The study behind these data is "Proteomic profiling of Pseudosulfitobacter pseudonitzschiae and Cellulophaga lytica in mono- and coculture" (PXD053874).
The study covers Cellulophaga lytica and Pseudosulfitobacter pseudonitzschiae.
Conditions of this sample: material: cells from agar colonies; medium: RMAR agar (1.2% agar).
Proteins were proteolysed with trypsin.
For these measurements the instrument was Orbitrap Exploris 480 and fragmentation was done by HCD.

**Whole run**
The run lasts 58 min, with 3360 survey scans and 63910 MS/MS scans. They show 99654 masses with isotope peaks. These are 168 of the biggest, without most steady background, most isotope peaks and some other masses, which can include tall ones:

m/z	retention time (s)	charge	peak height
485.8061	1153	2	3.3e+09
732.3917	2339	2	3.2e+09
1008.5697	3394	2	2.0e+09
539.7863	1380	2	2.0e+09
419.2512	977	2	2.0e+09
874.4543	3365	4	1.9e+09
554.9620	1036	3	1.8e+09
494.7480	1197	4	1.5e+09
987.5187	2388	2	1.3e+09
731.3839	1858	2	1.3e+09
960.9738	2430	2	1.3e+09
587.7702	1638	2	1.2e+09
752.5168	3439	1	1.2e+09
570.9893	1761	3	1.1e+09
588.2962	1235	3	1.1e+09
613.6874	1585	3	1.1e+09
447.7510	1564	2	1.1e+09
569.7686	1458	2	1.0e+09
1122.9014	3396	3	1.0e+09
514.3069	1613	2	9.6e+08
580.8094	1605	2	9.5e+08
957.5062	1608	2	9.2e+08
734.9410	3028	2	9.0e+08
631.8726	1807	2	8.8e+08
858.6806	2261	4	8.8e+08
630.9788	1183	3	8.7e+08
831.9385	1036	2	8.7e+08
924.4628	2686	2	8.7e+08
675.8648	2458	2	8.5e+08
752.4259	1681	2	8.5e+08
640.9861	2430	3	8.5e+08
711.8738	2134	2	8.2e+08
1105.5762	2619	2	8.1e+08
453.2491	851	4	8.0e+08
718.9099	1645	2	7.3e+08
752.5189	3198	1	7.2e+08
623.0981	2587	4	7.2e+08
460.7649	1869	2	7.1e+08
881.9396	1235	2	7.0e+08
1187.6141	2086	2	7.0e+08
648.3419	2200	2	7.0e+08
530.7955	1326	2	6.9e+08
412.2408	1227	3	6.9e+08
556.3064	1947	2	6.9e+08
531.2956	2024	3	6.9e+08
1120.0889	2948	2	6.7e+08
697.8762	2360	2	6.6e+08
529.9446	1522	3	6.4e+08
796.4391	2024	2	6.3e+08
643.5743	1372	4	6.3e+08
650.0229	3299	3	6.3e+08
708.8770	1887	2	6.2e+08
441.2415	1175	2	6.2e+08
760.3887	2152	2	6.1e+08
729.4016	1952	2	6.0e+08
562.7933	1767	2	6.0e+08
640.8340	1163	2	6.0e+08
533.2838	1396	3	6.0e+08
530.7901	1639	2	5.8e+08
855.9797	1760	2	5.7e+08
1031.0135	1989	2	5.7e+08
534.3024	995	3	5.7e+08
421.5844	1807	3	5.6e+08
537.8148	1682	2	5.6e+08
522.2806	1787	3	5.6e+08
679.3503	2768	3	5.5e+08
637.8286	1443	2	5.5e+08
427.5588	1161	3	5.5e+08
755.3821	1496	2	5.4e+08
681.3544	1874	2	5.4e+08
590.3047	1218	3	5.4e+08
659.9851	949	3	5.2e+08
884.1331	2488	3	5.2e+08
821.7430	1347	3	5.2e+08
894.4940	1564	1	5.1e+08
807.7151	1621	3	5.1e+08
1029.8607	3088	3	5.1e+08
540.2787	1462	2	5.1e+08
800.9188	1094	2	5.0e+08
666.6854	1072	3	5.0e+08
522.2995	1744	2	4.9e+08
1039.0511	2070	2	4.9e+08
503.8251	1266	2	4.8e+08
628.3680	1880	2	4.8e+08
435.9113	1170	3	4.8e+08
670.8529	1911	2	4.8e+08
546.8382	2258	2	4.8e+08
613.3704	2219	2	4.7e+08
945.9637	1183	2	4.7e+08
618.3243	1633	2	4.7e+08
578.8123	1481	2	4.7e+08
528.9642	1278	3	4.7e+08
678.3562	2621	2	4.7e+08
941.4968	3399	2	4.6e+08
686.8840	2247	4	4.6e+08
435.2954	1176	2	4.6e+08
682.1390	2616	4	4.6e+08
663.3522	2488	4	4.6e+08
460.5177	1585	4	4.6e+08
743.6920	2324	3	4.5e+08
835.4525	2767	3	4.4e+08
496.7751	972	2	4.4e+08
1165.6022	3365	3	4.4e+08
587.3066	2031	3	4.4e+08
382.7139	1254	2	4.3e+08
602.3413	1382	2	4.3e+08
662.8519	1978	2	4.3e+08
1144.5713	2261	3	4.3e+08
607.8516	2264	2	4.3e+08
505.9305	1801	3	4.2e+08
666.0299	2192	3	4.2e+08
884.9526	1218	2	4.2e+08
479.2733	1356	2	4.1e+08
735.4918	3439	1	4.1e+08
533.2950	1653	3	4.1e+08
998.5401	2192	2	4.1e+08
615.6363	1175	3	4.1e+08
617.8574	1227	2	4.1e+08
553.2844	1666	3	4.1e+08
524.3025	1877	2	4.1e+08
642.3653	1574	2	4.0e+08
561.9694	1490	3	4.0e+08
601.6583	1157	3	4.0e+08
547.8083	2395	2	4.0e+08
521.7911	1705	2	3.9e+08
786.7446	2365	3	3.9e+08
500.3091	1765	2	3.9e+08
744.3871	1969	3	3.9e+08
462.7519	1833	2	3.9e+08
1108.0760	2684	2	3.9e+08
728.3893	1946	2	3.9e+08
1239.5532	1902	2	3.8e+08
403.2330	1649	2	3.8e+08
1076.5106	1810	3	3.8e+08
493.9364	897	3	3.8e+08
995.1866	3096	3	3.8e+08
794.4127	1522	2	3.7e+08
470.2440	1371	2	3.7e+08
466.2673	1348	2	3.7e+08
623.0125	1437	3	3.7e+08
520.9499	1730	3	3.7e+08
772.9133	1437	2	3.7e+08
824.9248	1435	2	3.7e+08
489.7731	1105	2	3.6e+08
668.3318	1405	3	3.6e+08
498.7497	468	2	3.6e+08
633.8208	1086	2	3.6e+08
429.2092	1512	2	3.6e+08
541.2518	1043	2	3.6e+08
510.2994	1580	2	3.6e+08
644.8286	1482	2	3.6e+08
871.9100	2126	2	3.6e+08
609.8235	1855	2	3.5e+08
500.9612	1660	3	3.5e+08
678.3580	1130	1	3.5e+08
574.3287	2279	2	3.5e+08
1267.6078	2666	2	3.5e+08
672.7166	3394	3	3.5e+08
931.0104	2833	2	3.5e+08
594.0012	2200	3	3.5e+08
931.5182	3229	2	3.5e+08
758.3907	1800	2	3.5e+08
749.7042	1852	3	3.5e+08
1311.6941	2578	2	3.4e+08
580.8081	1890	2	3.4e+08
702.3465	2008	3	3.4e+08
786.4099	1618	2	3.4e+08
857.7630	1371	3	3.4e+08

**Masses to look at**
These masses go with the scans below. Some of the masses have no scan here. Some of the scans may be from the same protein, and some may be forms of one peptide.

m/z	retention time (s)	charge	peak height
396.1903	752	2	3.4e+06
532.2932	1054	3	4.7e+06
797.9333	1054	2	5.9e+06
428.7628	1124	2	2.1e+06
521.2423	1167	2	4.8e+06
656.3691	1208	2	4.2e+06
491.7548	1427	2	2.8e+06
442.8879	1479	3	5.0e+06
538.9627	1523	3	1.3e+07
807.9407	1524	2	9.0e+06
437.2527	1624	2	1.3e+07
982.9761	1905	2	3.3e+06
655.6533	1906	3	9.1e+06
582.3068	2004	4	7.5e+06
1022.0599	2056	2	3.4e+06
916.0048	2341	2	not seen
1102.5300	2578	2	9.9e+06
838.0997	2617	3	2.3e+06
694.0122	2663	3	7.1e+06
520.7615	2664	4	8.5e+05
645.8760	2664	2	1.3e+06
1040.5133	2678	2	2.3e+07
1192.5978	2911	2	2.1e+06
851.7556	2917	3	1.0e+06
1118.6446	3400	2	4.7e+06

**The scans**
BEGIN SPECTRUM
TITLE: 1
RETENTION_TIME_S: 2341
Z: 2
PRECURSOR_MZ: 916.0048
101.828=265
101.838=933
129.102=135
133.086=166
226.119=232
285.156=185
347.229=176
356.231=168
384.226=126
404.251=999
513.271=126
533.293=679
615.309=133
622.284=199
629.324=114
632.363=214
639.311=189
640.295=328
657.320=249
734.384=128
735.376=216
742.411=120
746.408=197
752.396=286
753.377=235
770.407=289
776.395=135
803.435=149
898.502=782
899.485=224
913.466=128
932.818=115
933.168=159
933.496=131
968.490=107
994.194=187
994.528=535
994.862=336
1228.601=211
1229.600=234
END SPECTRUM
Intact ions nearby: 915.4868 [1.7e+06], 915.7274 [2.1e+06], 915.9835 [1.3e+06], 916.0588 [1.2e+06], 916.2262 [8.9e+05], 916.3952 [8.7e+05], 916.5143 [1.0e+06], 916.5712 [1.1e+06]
Peptide call: none found

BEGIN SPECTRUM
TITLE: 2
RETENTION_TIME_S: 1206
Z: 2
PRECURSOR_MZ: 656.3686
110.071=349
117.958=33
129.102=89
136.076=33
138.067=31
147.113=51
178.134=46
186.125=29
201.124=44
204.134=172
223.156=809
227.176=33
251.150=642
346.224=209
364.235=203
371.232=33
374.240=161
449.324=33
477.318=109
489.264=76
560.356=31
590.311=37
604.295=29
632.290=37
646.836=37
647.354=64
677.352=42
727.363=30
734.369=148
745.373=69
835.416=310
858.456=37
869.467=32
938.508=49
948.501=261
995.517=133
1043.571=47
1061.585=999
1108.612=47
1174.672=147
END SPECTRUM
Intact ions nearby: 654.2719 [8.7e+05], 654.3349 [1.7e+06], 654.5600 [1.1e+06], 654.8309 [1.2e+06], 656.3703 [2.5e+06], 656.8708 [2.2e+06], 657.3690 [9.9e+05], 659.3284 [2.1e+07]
Peptide call: HILITGSTDGIGK
Estimated confidence: 0.99
Other candidates: none
From: Short-chain dehydrogenase/reductase SDR (Celly_2873, F0RBP0)
Peaks accounted for: 110.071: imm(H); 129.102: y1-18; 147.113: y1; 186.125: y2-18; 204.134: y2; 223.156: a2; 227.176: internal IL; 251.150: b2; 346.224: b3-18; 364.235: b3; 374.240: y4; 449.324: a4; 477.318: b4; 489.264: y5; 560.356: b5-18; 590.311: y6; 677.352: y7; 734.369: y8; 835.416: y9; 948.501: y10; 995.517: b10; 1043.571: y11-18; 1061.585: y11; 1174.672: y12

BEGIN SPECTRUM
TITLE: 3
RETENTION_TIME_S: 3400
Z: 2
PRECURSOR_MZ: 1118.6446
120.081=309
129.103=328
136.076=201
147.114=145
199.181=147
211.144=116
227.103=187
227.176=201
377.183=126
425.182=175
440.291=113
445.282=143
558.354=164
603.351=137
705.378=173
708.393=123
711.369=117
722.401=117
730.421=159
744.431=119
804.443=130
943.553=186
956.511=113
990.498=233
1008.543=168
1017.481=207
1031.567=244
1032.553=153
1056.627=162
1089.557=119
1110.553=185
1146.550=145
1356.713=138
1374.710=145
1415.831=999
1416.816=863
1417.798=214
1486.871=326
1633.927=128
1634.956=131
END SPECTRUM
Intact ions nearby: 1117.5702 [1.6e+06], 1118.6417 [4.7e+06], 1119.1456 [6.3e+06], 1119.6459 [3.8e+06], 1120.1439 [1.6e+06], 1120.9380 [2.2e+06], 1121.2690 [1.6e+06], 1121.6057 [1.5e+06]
Peptide call: LLVNYFAPYVLTNGLLANLK
Estimated confidence: 0.99
Other candidates: none
From: Short-chain dehydrogenase/reductase SDR (Celly_2873, F0RBP0)
Peaks accounted for: 120.081: imm(F); 129.103: y1-18; 136.076: imm(Y); 147.114: y1; 199.181: a2; 227.176: b2; 377.183: internal VNY; 425.182: internal NYF; 440.291: b4; 445.282: y4; 558.354: y5; 603.351: b5; 804.443: b7-17; 943.553: y9; 1056.627: y10; 1415.831: y13; 1486.871: y14; 1633.927: y15

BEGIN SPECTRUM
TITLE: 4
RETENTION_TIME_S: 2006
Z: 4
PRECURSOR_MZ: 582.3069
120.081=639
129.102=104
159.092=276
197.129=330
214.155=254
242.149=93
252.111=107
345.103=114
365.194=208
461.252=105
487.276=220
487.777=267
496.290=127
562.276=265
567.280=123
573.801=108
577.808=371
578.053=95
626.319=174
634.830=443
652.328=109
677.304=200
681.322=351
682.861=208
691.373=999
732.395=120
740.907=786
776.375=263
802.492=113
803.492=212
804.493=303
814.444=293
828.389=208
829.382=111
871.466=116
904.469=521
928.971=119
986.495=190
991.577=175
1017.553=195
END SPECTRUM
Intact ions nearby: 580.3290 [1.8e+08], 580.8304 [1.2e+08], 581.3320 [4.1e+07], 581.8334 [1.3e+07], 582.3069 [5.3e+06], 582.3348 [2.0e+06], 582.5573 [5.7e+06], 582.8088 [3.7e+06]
Peptide call: QLLDDNFVINHIKVDQMQR
Estimated confidence: 0.99
Other candidates: none
From: Probable dual-specificity RNA methyltransferase RlmN (rlmN, F0RDQ6)
Peaks accounted for: 120.081: imm(F); 214.155: a2; 242.149: b2; 252.111: internal NH; 345.103: internal DDN; 365.194: internal INH; 461.252: y11(3+); 562.276: y4; 567.280: b5-18; 577.808: y9(2+); 578.053: prec-17(4+); 626.319: y10-17(2+); 634.830: y10(2+); 677.304: y5; 681.322: b6-18; 682.861: y11-17(2+); 691.373: y11(2+); 732.395: y12-17(2+); 740.907: y12(2+); 776.375: y6; 814.444: y13(2+); 828.389: b7-18; 829.382: b7-17; 871.466: y14(2+); 904.469: y7; 928.971: y15(2+); 986.495: y16(2+); 1017.553: y8

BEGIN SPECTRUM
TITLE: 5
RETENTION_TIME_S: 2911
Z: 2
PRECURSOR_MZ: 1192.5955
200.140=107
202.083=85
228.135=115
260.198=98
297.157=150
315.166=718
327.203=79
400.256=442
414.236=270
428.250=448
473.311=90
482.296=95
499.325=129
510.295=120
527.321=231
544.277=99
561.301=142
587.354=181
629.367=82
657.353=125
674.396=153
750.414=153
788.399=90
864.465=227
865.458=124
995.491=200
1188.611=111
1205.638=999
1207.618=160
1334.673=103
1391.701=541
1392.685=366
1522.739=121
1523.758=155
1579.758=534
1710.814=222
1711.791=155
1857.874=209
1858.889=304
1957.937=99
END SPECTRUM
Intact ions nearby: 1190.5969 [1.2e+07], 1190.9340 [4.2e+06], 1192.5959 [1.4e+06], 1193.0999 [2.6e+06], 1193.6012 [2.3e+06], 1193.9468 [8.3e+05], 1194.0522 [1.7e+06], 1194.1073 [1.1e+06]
Peptide call: LSNIVFMGMGEPLMNYNNVLK
Estimated confidence: 0.99
Other candidates: none
From: Probable dual-specificity RNA methyltransferase RlmN (rlmN, F0RDQ6)
Peaks accounted for: 200.140: internal NI-28; 202.083: internal SN; 228.135: internal NI; 260.198: y2; 297.157: b3-18; 315.166: b3; 327.203: internal NIV; 400.256: a4; 414.236: internal SNIV; 428.250: b4; 473.311: y4; 499.325: a5; 510.295: b5-17; 527.321: b5; 587.354: y5; 657.353: b6-17; 674.396: b6; 750.414: y6; 788.399: b7-17; 864.465: y7; 995.491: y8; 1188.611: y10-17; 1205.638: y10; 1334.673: y11; 1391.701: y12; 1522.739: y13; 1579.758: y14; 1710.814: y15; 1857.874: y16; 1858.889: y16 isotope

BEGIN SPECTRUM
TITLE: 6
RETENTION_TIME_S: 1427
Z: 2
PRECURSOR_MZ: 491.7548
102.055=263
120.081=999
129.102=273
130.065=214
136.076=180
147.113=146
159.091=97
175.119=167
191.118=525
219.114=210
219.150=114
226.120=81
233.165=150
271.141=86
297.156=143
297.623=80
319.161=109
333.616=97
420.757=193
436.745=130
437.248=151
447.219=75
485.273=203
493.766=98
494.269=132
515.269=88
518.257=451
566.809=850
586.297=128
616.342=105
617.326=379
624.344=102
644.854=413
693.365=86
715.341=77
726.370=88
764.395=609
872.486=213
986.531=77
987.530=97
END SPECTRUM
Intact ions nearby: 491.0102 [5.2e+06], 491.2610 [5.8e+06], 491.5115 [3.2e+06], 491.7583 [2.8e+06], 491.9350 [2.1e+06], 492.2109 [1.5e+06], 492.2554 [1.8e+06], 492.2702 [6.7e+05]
Peptide call: AFFVAQGDK
Estimated confidence: 0.99
Other candidates: none
From: Probable dual-specificity RNA methyltransferase RlmN (rlmN, F0RDQ6)
Peaks accounted for: 120.081: imm(F); 129.102: y1-18; 147.113: y1; 191.118: a2; 219.114: b2; 319.161: y3; 447.219: y4; 518.257: y5; 617.326: y6; 764.395: y7

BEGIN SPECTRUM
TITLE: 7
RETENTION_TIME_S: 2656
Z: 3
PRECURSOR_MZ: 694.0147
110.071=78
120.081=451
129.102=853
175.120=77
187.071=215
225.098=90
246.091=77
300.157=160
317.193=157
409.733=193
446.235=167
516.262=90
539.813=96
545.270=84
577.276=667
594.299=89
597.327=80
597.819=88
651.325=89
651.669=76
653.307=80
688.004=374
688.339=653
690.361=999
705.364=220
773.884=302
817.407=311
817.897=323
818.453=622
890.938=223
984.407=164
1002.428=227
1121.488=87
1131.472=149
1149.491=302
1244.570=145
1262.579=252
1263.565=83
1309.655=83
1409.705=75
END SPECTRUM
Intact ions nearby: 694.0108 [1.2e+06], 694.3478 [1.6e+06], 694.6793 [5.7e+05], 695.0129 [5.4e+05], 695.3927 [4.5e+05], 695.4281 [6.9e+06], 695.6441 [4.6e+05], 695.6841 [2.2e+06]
Peptide call: EGLFSHTDDFIKLMEAAR
Estimated confidence: 0.99
Other candidates: none
From: Sodium/hydrogen exchanger (Celly_1299, F0RH86)
Peaks accounted for: 110.071: imm(H); 120.081: imm(F); 175.120: y1; 187.071: b2; 225.098: internal SH; 300.157: b3; 317.193: y3; 409.733: y7(2+); 446.235: y4; 539.813: y9(2+); 577.276: y5; 594.299: y15(3+); 597.327: y10(2+); 653.307: b6-18; 688.004: prec-18(3+); 688.339: prec-17(3+); 690.361: y6; 705.364: y12(2+); 773.884: y13(2+); 817.407: y14(2+); 817.897: b14(2+); 818.453: y7; 890.938: y15(2+); 984.407: b9-18; 1002.428: b9; 1121.488: a10; 1131.472: b10-18; 1149.491: b10; 1244.570: b11-18; 1262.579: b11; 1409.705: y12

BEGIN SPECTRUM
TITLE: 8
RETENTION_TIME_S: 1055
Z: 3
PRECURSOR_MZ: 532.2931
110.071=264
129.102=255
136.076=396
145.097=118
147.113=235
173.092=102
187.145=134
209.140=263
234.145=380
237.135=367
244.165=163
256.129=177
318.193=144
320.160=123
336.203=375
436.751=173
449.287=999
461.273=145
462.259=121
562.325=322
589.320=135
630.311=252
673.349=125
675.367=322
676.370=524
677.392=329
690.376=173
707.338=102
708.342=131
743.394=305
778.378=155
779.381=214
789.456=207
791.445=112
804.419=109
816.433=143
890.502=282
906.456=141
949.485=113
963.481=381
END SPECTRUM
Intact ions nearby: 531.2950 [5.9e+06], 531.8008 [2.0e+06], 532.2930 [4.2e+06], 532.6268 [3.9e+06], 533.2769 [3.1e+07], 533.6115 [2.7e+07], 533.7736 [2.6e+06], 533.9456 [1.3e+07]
Peptide call: HVVLIDNNQTNISK
Estimated confidence: 0.99
Other candidates: none
From: Sodium/hydrogen exchanger (Celly_1299, F0RH86)
Peaks accounted for: 110.071: imm(H); 129.102: y1-18; 147.113: y1; 209.140: a2; 234.145: y2; 237.135: b2; 318.193: b3-18; 336.203: b3; 449.287: b4; 461.273: y4; 562.325: y5; 673.349: y6-17; 677.392: b6; 690.376: y6; 791.445: b7; 804.419: y7
Looks chimeric with: VGYLEQEPK [z=2] - 244.165: y2; 320.160: b3; 630.311: y5; 743.394: y6; 906.456: y7; 963.481: y8

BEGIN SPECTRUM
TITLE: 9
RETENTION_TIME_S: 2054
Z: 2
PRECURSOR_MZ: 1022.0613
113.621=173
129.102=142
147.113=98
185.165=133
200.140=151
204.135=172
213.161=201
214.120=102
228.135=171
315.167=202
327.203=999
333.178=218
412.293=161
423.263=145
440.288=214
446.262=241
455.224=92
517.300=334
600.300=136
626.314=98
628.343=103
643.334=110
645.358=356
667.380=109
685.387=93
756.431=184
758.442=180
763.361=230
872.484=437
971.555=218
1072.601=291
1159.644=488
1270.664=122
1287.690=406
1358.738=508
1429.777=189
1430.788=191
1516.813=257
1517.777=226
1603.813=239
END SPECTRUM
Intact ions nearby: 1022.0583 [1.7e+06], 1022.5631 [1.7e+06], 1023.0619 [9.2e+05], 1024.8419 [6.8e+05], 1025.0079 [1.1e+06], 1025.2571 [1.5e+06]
Peptide call: IVNLSSAAQSTVNIQALEGK
Estimated confidence: 0.99
Other candidates: none
From: Short-chain dehydrogenase/reductase SDR (Celly_2873, F0RBP0)
Peaks accounted for: 129.102: y1-18; 147.113: y1; 185.165: a2; 200.140: internal NL-28; 204.135: y2; 213.161: b2; 214.120: internal VN; 228.135: internal NL; 315.167: y3-18; 327.203: b3; 333.178: y3; 412.293: a4; 423.263: b4-17; 440.288: b4; 446.262: y4; 517.300: y5; 645.358: y6; 667.380: b7-18; 685.387: b7; 756.431: b8; 758.442: y7; 872.484: y8; 971.555: y9; 1072.601: y10; 1159.644: y11; 1270.664: y12-17; 1287.690: y12; 1358.738: y13; 1429.777: y14; 1430.788: y14 isotope; 1516.813: y15; 1603.813: y16

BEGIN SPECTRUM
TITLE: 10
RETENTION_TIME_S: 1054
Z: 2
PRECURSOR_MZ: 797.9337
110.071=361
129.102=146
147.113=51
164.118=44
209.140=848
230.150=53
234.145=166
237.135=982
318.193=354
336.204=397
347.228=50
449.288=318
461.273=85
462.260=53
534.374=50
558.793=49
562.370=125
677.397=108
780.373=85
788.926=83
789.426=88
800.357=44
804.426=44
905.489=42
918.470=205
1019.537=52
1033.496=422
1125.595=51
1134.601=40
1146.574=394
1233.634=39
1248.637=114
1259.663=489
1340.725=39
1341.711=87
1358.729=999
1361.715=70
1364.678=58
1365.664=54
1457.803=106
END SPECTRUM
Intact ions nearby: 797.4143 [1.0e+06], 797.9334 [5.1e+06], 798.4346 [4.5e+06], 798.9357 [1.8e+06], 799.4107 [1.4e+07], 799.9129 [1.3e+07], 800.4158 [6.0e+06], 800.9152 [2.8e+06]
The same neutral mass as scan 8, at another charge and at about the same time. The peaks in common include that scan's b2, b3, b4, b6, y1, y2, y4 and y7.
Peptide call: HVVLIDNNQTNISK
Estimated confidence: 0.99
Other candidates: none
From: Sodium/hydrogen exchanger (Celly_1299, F0RH86)
Peaks accounted for: 110.071: imm(H); 129.102: y1-18; 147.113: y1; 209.140: a2; 234.145: y2; 237.135: b2; 318.193: b3-18; 336.204: b3; 347.228: y3; 449.288: b4; 461.273: y4; 534.374: a5; 558.793: b10-18(2+); 562.370: b5; 677.397: b6; 788.926: prec-18(2+); 789.426: prec-17(2+); 804.426: y7; 905.489: b8; 918.470: y8; 1033.496: y9; 1134.601: b10; 1146.574: y10; 1248.637: b11; 1259.663: y11; 1340.725: y12-18; 1341.711: y12-17; 1358.729: y12; 1361.715: b12; 1457.803: y13

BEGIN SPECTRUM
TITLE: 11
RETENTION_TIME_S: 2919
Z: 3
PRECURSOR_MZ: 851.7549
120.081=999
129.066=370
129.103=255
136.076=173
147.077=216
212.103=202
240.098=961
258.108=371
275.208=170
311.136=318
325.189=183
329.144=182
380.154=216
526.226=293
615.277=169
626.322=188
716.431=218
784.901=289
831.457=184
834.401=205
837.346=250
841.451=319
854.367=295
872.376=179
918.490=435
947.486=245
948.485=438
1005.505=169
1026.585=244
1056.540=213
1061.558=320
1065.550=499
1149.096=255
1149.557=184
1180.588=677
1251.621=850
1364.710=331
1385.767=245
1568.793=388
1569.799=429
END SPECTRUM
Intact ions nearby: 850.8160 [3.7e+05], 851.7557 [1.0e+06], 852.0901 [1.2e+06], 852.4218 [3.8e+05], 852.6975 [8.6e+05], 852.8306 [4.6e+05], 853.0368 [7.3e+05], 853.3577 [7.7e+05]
Peptide call: EQANTDNVIGFLADFSDLNDVKK
Estimated confidence: 0.99
Other candidates: none
From: Short-chain dehydrogenase/reductase SDR (Celly_2873, F0RBP0)
Peaks accounted for: 120.081: imm(F); 129.103: y1-18; 240.098: b2-18; 258.108: b2; 275.208: y2; 311.136: b3-18; 329.144: b3; 526.226: b5-18; 626.322: y11(2+); 716.431: y6; 784.901: y14(2+); 831.457: y7; 841.451: y15(2+); 854.367: b8-18; 872.376: b8; 918.490: y8; 1005.505: y18(2+); 1065.550: y9; 1180.588: y10; 1251.621: y11; 1364.710: y12; 1568.793: y14; 1569.799: y14 isotope

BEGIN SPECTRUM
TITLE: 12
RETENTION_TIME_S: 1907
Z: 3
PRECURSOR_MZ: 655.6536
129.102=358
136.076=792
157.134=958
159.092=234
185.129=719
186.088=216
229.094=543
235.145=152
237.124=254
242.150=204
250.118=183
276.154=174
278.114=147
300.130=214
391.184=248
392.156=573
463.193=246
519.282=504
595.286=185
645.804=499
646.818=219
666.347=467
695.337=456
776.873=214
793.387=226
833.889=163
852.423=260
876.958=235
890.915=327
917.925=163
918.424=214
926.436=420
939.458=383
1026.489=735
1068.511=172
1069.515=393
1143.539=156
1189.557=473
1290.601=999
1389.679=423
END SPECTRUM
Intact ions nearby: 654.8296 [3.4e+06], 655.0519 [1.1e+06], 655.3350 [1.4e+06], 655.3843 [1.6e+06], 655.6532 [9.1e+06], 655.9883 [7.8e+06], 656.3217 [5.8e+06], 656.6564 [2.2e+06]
Peptide call: IANNYVTYSSWFKDKE
Estimated confidence: 0.99
Other candidates: none
From: Hexapeptide transferase family protein (Celly_1903, F0RCM9)
Peaks accounted for: 136.076: imm(Y); 157.134: a2; 159.092: imm(W); 185.129: b2; 186.088: internal AN; 229.094: internal NN; 250.118: internal NY-28; 276.154: y2; 278.114: internal NY; 300.130: internal ANN; 391.184: y3; 392.156: internal NNY; 463.193: internal ANNY; 519.282: y4; 595.286: y9(2+); 645.804: y10(2+); 666.347: y5; 695.337: y11(2+); 776.873: y12(2+); 833.889: y13(2+); 852.423: y6; 890.915: y14(2+); 917.925: y15-17(2+); 918.424: y15-17(2+) isotope; 926.436: y15(2+); 939.458: b8; 1026.489: b9; 1189.557: y9; 1290.601: y10; 1389.679: y11

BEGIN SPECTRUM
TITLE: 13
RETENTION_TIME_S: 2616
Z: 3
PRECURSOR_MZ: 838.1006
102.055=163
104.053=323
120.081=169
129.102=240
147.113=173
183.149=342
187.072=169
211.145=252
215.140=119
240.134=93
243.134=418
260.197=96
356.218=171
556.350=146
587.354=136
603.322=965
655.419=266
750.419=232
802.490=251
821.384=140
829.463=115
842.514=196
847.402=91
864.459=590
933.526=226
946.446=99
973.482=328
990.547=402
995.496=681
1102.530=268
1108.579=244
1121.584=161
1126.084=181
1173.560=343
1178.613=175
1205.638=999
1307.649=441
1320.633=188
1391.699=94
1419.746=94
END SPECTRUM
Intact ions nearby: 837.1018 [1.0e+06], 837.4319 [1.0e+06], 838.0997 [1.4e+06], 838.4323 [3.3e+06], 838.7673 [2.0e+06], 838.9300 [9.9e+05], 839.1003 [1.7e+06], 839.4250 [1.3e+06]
Relative to scan 5, this peptide measures about 128.10 Da heavier. Shared peaks include that scan's y2, y5, y6, y7, y8, y10 and y12. Moved by the same mass: that scan's b4 to 556.350 (b5 here), b5 to 655.419 (b6 here), b6 to 802.490 (b7 here).
Peptide call: KLSNIVFMGMGEPLMNYNNVLK
Estimated confidence: 0.99
Other candidates: none
From: Probable dual-specificity RNA methyltransferase RlmN (rlmN, F0RDQ6)
Peaks accounted for: 102.055: imm(E); 104.053: imm(M); 120.081: imm(F); 129.102: y1-18; 147.113: y1; 183.149: internal PL-28; 187.072: internal GE; 211.145: internal PL; 260.197: y2; 556.350: b5; 587.354: y5; 603.322: y10(2+); 655.419: b6; 750.419: y6; 802.490: b7; 847.402: y15-17(2+); 864.459: y7; 933.526: b8; 990.547: b9; 995.496: y8; 1108.579: y9; 1121.584: b10; 1178.613: b11; 1205.638: y10; 1307.649: b12; 1391.699: y12
Looks chimeric with: LELFAEGQSYFIMK [z=2] - 243.134: b2; 356.218: b3; 973.482: y8; 1102.530: y9; 1173.560: y10; 1320.633: y11

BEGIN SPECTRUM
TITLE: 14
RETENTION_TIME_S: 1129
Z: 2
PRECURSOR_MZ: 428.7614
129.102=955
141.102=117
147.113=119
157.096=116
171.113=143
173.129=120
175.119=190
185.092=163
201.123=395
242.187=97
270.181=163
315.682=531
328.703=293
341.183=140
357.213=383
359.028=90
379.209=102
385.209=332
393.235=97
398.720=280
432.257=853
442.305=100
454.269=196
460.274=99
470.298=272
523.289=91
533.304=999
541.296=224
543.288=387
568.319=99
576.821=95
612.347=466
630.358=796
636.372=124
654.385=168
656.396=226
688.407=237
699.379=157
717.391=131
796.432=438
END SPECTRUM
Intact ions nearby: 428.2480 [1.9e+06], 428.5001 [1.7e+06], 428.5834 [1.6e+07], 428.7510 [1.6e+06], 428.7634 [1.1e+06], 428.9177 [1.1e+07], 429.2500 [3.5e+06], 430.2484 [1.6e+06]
Peptide call: LSPVAIEK
Estimated confidence: 0.90
Other candidates: none
From: Uncharacterized protein (Celly_3203, F0REK5)
Peaks accounted for: 129.102: y1-18; 147.113: y1; 173.129: a2; 201.123: b2; 270.181: a3; 328.703: y6(2+); 460.274: y4; 656.396: y6
Looks chimeric with: IKDIPSPTGSIR [z=3] - 175.119: y1; 242.187: b2; 357.213: b3; 432.257: y4; 470.298: b4; 533.304: y5; 630.358: y6; 654.385: b6; 717.391: y7

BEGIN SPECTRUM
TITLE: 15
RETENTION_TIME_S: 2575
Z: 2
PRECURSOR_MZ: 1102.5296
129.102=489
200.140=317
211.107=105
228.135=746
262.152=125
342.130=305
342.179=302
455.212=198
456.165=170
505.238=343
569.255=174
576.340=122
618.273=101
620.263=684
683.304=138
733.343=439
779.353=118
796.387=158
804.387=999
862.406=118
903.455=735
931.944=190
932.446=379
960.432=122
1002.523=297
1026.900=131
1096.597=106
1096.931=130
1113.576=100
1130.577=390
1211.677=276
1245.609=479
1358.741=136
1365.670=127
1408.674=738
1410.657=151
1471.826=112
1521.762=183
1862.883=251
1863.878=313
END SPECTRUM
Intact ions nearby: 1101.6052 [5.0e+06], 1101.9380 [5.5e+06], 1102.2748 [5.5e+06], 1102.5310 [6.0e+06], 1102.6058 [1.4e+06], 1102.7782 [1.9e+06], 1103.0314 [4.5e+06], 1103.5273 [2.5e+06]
Peptide call: NLNPDEIYDQVVAIDNESR
Estimated confidence: 0.99
Other candidates: none
From: Probable dual-specificity RNA methyltransferase RlmN (rlmN, F0RDQ6)
Peaks accounted for: 200.140: a2; 211.107: b2-17; 228.135: b2; 262.152: y2; 342.130: internal PDE; 342.179: b3; 455.212: internal PDEI; 505.238: y4; 620.263: y5; 683.304: b6; 733.343: y6; 779.353: b7-17; 796.387: b7; 804.387: y7; 903.455: y8; 931.944: y16(2+); 932.446: y16(2+) isotope; 1002.523: y9; 1130.577: y10; 1245.609: y11; 1408.674: y12; 1521.762: y13; 1862.883: y16; 1863.878: y16 isotope

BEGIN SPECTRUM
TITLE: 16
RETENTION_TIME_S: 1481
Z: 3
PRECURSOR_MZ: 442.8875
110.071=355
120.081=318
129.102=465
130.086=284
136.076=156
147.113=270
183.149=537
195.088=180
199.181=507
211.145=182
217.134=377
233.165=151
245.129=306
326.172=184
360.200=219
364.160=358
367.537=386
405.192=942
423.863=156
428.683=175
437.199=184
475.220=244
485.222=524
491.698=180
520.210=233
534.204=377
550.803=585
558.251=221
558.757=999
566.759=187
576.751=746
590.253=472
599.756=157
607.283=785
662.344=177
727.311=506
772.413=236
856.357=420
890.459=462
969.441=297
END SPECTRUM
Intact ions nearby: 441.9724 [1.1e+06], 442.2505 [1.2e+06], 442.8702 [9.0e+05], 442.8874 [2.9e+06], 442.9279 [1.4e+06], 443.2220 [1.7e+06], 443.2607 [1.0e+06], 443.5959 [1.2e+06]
Peptide call: none found

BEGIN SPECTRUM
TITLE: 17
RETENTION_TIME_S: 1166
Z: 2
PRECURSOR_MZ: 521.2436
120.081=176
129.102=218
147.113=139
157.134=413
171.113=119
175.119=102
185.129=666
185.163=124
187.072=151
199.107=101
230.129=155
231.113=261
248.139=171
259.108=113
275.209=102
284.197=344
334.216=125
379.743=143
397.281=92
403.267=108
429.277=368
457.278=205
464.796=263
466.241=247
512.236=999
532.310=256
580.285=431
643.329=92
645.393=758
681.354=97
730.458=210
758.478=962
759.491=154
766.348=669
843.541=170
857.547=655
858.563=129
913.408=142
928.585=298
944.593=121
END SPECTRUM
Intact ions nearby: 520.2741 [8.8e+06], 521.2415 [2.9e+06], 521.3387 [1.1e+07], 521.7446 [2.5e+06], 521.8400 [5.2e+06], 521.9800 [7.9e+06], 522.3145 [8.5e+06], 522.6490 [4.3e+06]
Peptide call: QFGENGSFR
Estimated confidence: 0.99
Other candidates: none
From: Sodium/hydrogen exchanger (Celly_1299, F0RH86)
Peaks accounted for: 120.081: imm(F); 175.119: y1; 248.139: a2; 259.108: b2-17; 466.241: y4; 512.236: prec-18(2+); 580.285: y5; 766.348: y7
Looks chimeric with: LAVLLEQKK [z=2] - 147.113: y1; 185.129: b2; 275.209: y2; 284.197: b3; 397.281: b4; 403.267: y3; 532.310: y4; 645.393: y5; 758.478: y6; 857.547: y7; 928.585: y8

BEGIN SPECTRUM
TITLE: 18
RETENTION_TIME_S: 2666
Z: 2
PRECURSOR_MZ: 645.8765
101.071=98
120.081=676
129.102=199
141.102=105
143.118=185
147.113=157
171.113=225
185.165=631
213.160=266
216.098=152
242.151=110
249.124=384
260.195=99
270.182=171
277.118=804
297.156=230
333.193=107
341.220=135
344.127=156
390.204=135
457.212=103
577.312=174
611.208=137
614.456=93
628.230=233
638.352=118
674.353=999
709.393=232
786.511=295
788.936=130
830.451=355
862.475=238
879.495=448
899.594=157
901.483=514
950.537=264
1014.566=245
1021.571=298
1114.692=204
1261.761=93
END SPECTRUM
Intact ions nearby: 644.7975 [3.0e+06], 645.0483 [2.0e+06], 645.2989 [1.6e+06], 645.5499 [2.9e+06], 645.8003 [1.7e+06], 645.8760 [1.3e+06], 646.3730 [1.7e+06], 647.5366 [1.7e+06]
Peptide call: GIVAAGIASLFGSK
Estimated confidence: 0.99
Other candidates: none
From: Sodium/hydrogen exchanger (Celly_1299, F0RH86)
Peaks accounted for: 120.081: imm(F); 129.102: y1-18; 143.118: a2; 147.113: y1; 171.113: b2; 242.151: internal VAA; 270.182: b3; 341.220: b4; 638.352: y6; 709.393: y7; 862.475: y9-17; 879.495: y9; 950.537: y10; 1021.571: y11

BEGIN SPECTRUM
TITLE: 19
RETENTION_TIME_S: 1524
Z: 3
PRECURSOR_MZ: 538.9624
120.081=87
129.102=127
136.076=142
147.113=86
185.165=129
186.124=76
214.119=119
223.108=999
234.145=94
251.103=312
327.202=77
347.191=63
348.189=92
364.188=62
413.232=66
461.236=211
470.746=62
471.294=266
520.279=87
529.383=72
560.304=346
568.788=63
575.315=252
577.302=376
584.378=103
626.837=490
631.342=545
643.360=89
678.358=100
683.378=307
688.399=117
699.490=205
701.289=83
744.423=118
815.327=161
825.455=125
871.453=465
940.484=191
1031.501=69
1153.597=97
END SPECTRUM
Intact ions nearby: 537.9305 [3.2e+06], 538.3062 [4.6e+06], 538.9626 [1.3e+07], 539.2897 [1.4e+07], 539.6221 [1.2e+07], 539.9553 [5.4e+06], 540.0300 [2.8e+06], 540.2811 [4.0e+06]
Peptide call: KTAGILGDDLAVNAEK
Estimated confidence: 0.99
Other candidates: none
From: Inner membrane protein YedI (Celly_0859, F0RD04)
Peaks accounted for: 129.102: y1-18; 147.113: y1; 347.191: y3; 461.236: y4; 471.294: b5; 560.304: y5; 584.378: b6; 631.342: y6; 744.423: y7; 871.453: b9; 1031.501: y10
Looks chimeric with: SYIVNVDHIGAVNSK [z=3] - 234.145: y2; 251.103: b2; 348.189: y3; 364.188: b3; 575.315: y6; 577.302: b5; 688.399: y7; 825.455: y8; 940.484: y9; 1153.597: y11

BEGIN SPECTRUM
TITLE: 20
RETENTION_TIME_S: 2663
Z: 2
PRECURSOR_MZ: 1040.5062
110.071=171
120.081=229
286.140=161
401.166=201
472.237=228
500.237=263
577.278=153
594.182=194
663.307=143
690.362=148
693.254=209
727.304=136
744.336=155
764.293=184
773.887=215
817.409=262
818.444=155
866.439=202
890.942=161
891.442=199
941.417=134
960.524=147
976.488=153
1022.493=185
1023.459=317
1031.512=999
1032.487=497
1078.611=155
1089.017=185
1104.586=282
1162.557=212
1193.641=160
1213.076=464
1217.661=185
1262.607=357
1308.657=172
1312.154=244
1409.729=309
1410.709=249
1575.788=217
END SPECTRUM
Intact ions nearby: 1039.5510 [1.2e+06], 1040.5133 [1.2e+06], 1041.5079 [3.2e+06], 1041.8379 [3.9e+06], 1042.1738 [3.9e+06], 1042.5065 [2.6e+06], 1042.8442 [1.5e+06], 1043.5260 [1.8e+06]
The same neutral mass as scan 7, in a different charge state and at about the same time. Recurring here: scan 7's y5, y6, y12, y13(2+), y14(2+) and y15(2+).
Peptide call: EGLFSHTDDFIKLMEAAR
Estimated confidence: 0.90
Other candidates: none
From: Sodium/hydrogen exchanger (Celly_1299, F0RH86)
Peaks accounted for: 110.071: imm(H); 120.081: imm(F); 577.278: y5; 690.362: y6; 773.887: y13(2+); 817.409: y14(2+); 890.942: y15(2+); 891.442: y15(2+) isotope; 1031.512: prec-18(2+); 1078.611: y9; 1193.641: y10; 1308.657: y11; 1409.729: y12

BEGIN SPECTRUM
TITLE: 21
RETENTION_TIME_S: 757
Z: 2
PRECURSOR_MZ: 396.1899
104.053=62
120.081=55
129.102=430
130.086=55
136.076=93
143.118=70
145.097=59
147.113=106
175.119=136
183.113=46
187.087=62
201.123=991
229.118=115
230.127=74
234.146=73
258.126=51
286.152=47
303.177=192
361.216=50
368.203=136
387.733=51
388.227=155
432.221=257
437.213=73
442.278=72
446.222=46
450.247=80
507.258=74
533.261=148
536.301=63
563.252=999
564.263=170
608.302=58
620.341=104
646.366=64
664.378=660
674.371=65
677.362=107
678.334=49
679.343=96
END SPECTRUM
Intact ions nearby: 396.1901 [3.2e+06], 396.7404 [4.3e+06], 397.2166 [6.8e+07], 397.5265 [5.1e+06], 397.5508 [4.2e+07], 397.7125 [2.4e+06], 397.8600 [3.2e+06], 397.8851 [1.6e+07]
Peptide call: LDAMDAR
Estimated confidence: 0.25
Other candidates: none of these 0.75
From: Mu transposase C-terminal domain-containing protein (JQX14_14505, A0A9Q2N6G0, Pseudosulfitobacter pseudonitzschiae), if the peptide is right
Peaks accounted for: 104.053: imm(M); 175.119: y1; 201.123: a2; 229.118: b2; 563.252: y5

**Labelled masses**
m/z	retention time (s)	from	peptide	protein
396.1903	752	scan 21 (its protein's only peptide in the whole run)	LDAMDAR (only a guess)	Mu transposase C-terminal domain-containing protein (A0A9Q2N6G0), if the peptide is right (rests on one peptide)
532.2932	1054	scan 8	HVVLIDNNQTNISK	Sodium/hydrogen exchanger (F0RH86)
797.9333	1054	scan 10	HVVLIDNNQTNISK	Sodium/hydrogen exchanger (F0RH86)
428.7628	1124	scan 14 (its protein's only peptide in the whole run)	LSPVAIEK	Uncharacterized protein (F0REK5) (rests on one peptide)
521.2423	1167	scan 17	QFGENGSFR	Sodium/hydrogen exchanger (F0RH86)
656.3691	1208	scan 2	HILITGSTDGIGK	Short-chain dehydrogenase/reductase SDR (F0RBP0)
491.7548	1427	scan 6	AFFVAQGDK	rlmN
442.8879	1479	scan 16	unlabelled	-
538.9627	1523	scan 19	KTAGILGDDLAVNAEK	Inner membrane protein YedI (F0RD04)
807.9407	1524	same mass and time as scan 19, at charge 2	KTAGILGDDLAVNAEK	Inner membrane protein YedI (F0RD04)
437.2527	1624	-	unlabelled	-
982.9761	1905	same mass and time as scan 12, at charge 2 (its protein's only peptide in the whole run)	IANNYVTYSSWFKDKE	Hexapeptide transferase family protein (F0RCM9) (rests on one peptide)
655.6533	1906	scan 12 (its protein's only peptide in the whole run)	IANNYVTYSSWFKDKE	Hexapeptide transferase family protein (F0RCM9) (rests on one peptide)
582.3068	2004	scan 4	QLLDDNFVINHIKVDQMQR	rlmN
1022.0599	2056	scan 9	IVNLSSAAQSTVNIQALEGK	Short-chain dehydrogenase/reductase SDR (F0RBP0)
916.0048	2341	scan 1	unlabelled	-
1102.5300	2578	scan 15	NLNPDEIYDQVVAIDNESR	rlmN
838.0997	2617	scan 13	KLSNIVFMGMGEPLMNYNNVLK	rlmN
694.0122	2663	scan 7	EGLFSHTDDFIKLMEAAR	Sodium/hydrogen exchanger (F0RH86)
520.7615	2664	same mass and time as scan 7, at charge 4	EGLFSHTDDFIKLMEAAR	Sodium/hydrogen exchanger (F0RH86)
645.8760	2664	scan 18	GIVAAGIASLFGSK	Sodium/hydrogen exchanger (F0RH86)
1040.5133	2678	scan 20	EGLFSHTDDFIKLMEAAR	Sodium/hydrogen exchanger (F0RH86)
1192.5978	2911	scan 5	LSNIVFMGMGEPLMNYNNVLK	rlmN
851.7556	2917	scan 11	EQANTDNVIGFLADFSDLNDVKK	Short-chain dehydrogenase/reductase SDR (F0RBP0)
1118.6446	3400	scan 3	LLVNYFAPYVLTNGLLANLK	Short-chain dehydrogenase/reductase SDR (F0RBP0)

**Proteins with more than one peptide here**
- Scans 2, 3, 9 and 11: 4 peptides of Short-chain dehydrogenase/reductase SDR (Celly_2873, F0RBP0). These scans cover residues 3-15, 47-69, 104-123 and 130-149 of its 260 residues.
- Scans 4, 5, 6, 13 and 15: 5 peptides of Probable dual-specificity RNA methyltransferase RlmN (rlmN, F0RDQ6). These scans cover residues 19-27, 58-76, 132-150 and 156-177 of its 347 residues.
- Scans 7, 8, 10, 17, 18 and 20: 4 peptides of Sodium/hydrogen exchanger (Celly_1299, F0RH86). These scans cover residues 351-364, 434-447, 497-505 and 521-538 of its 617 residues.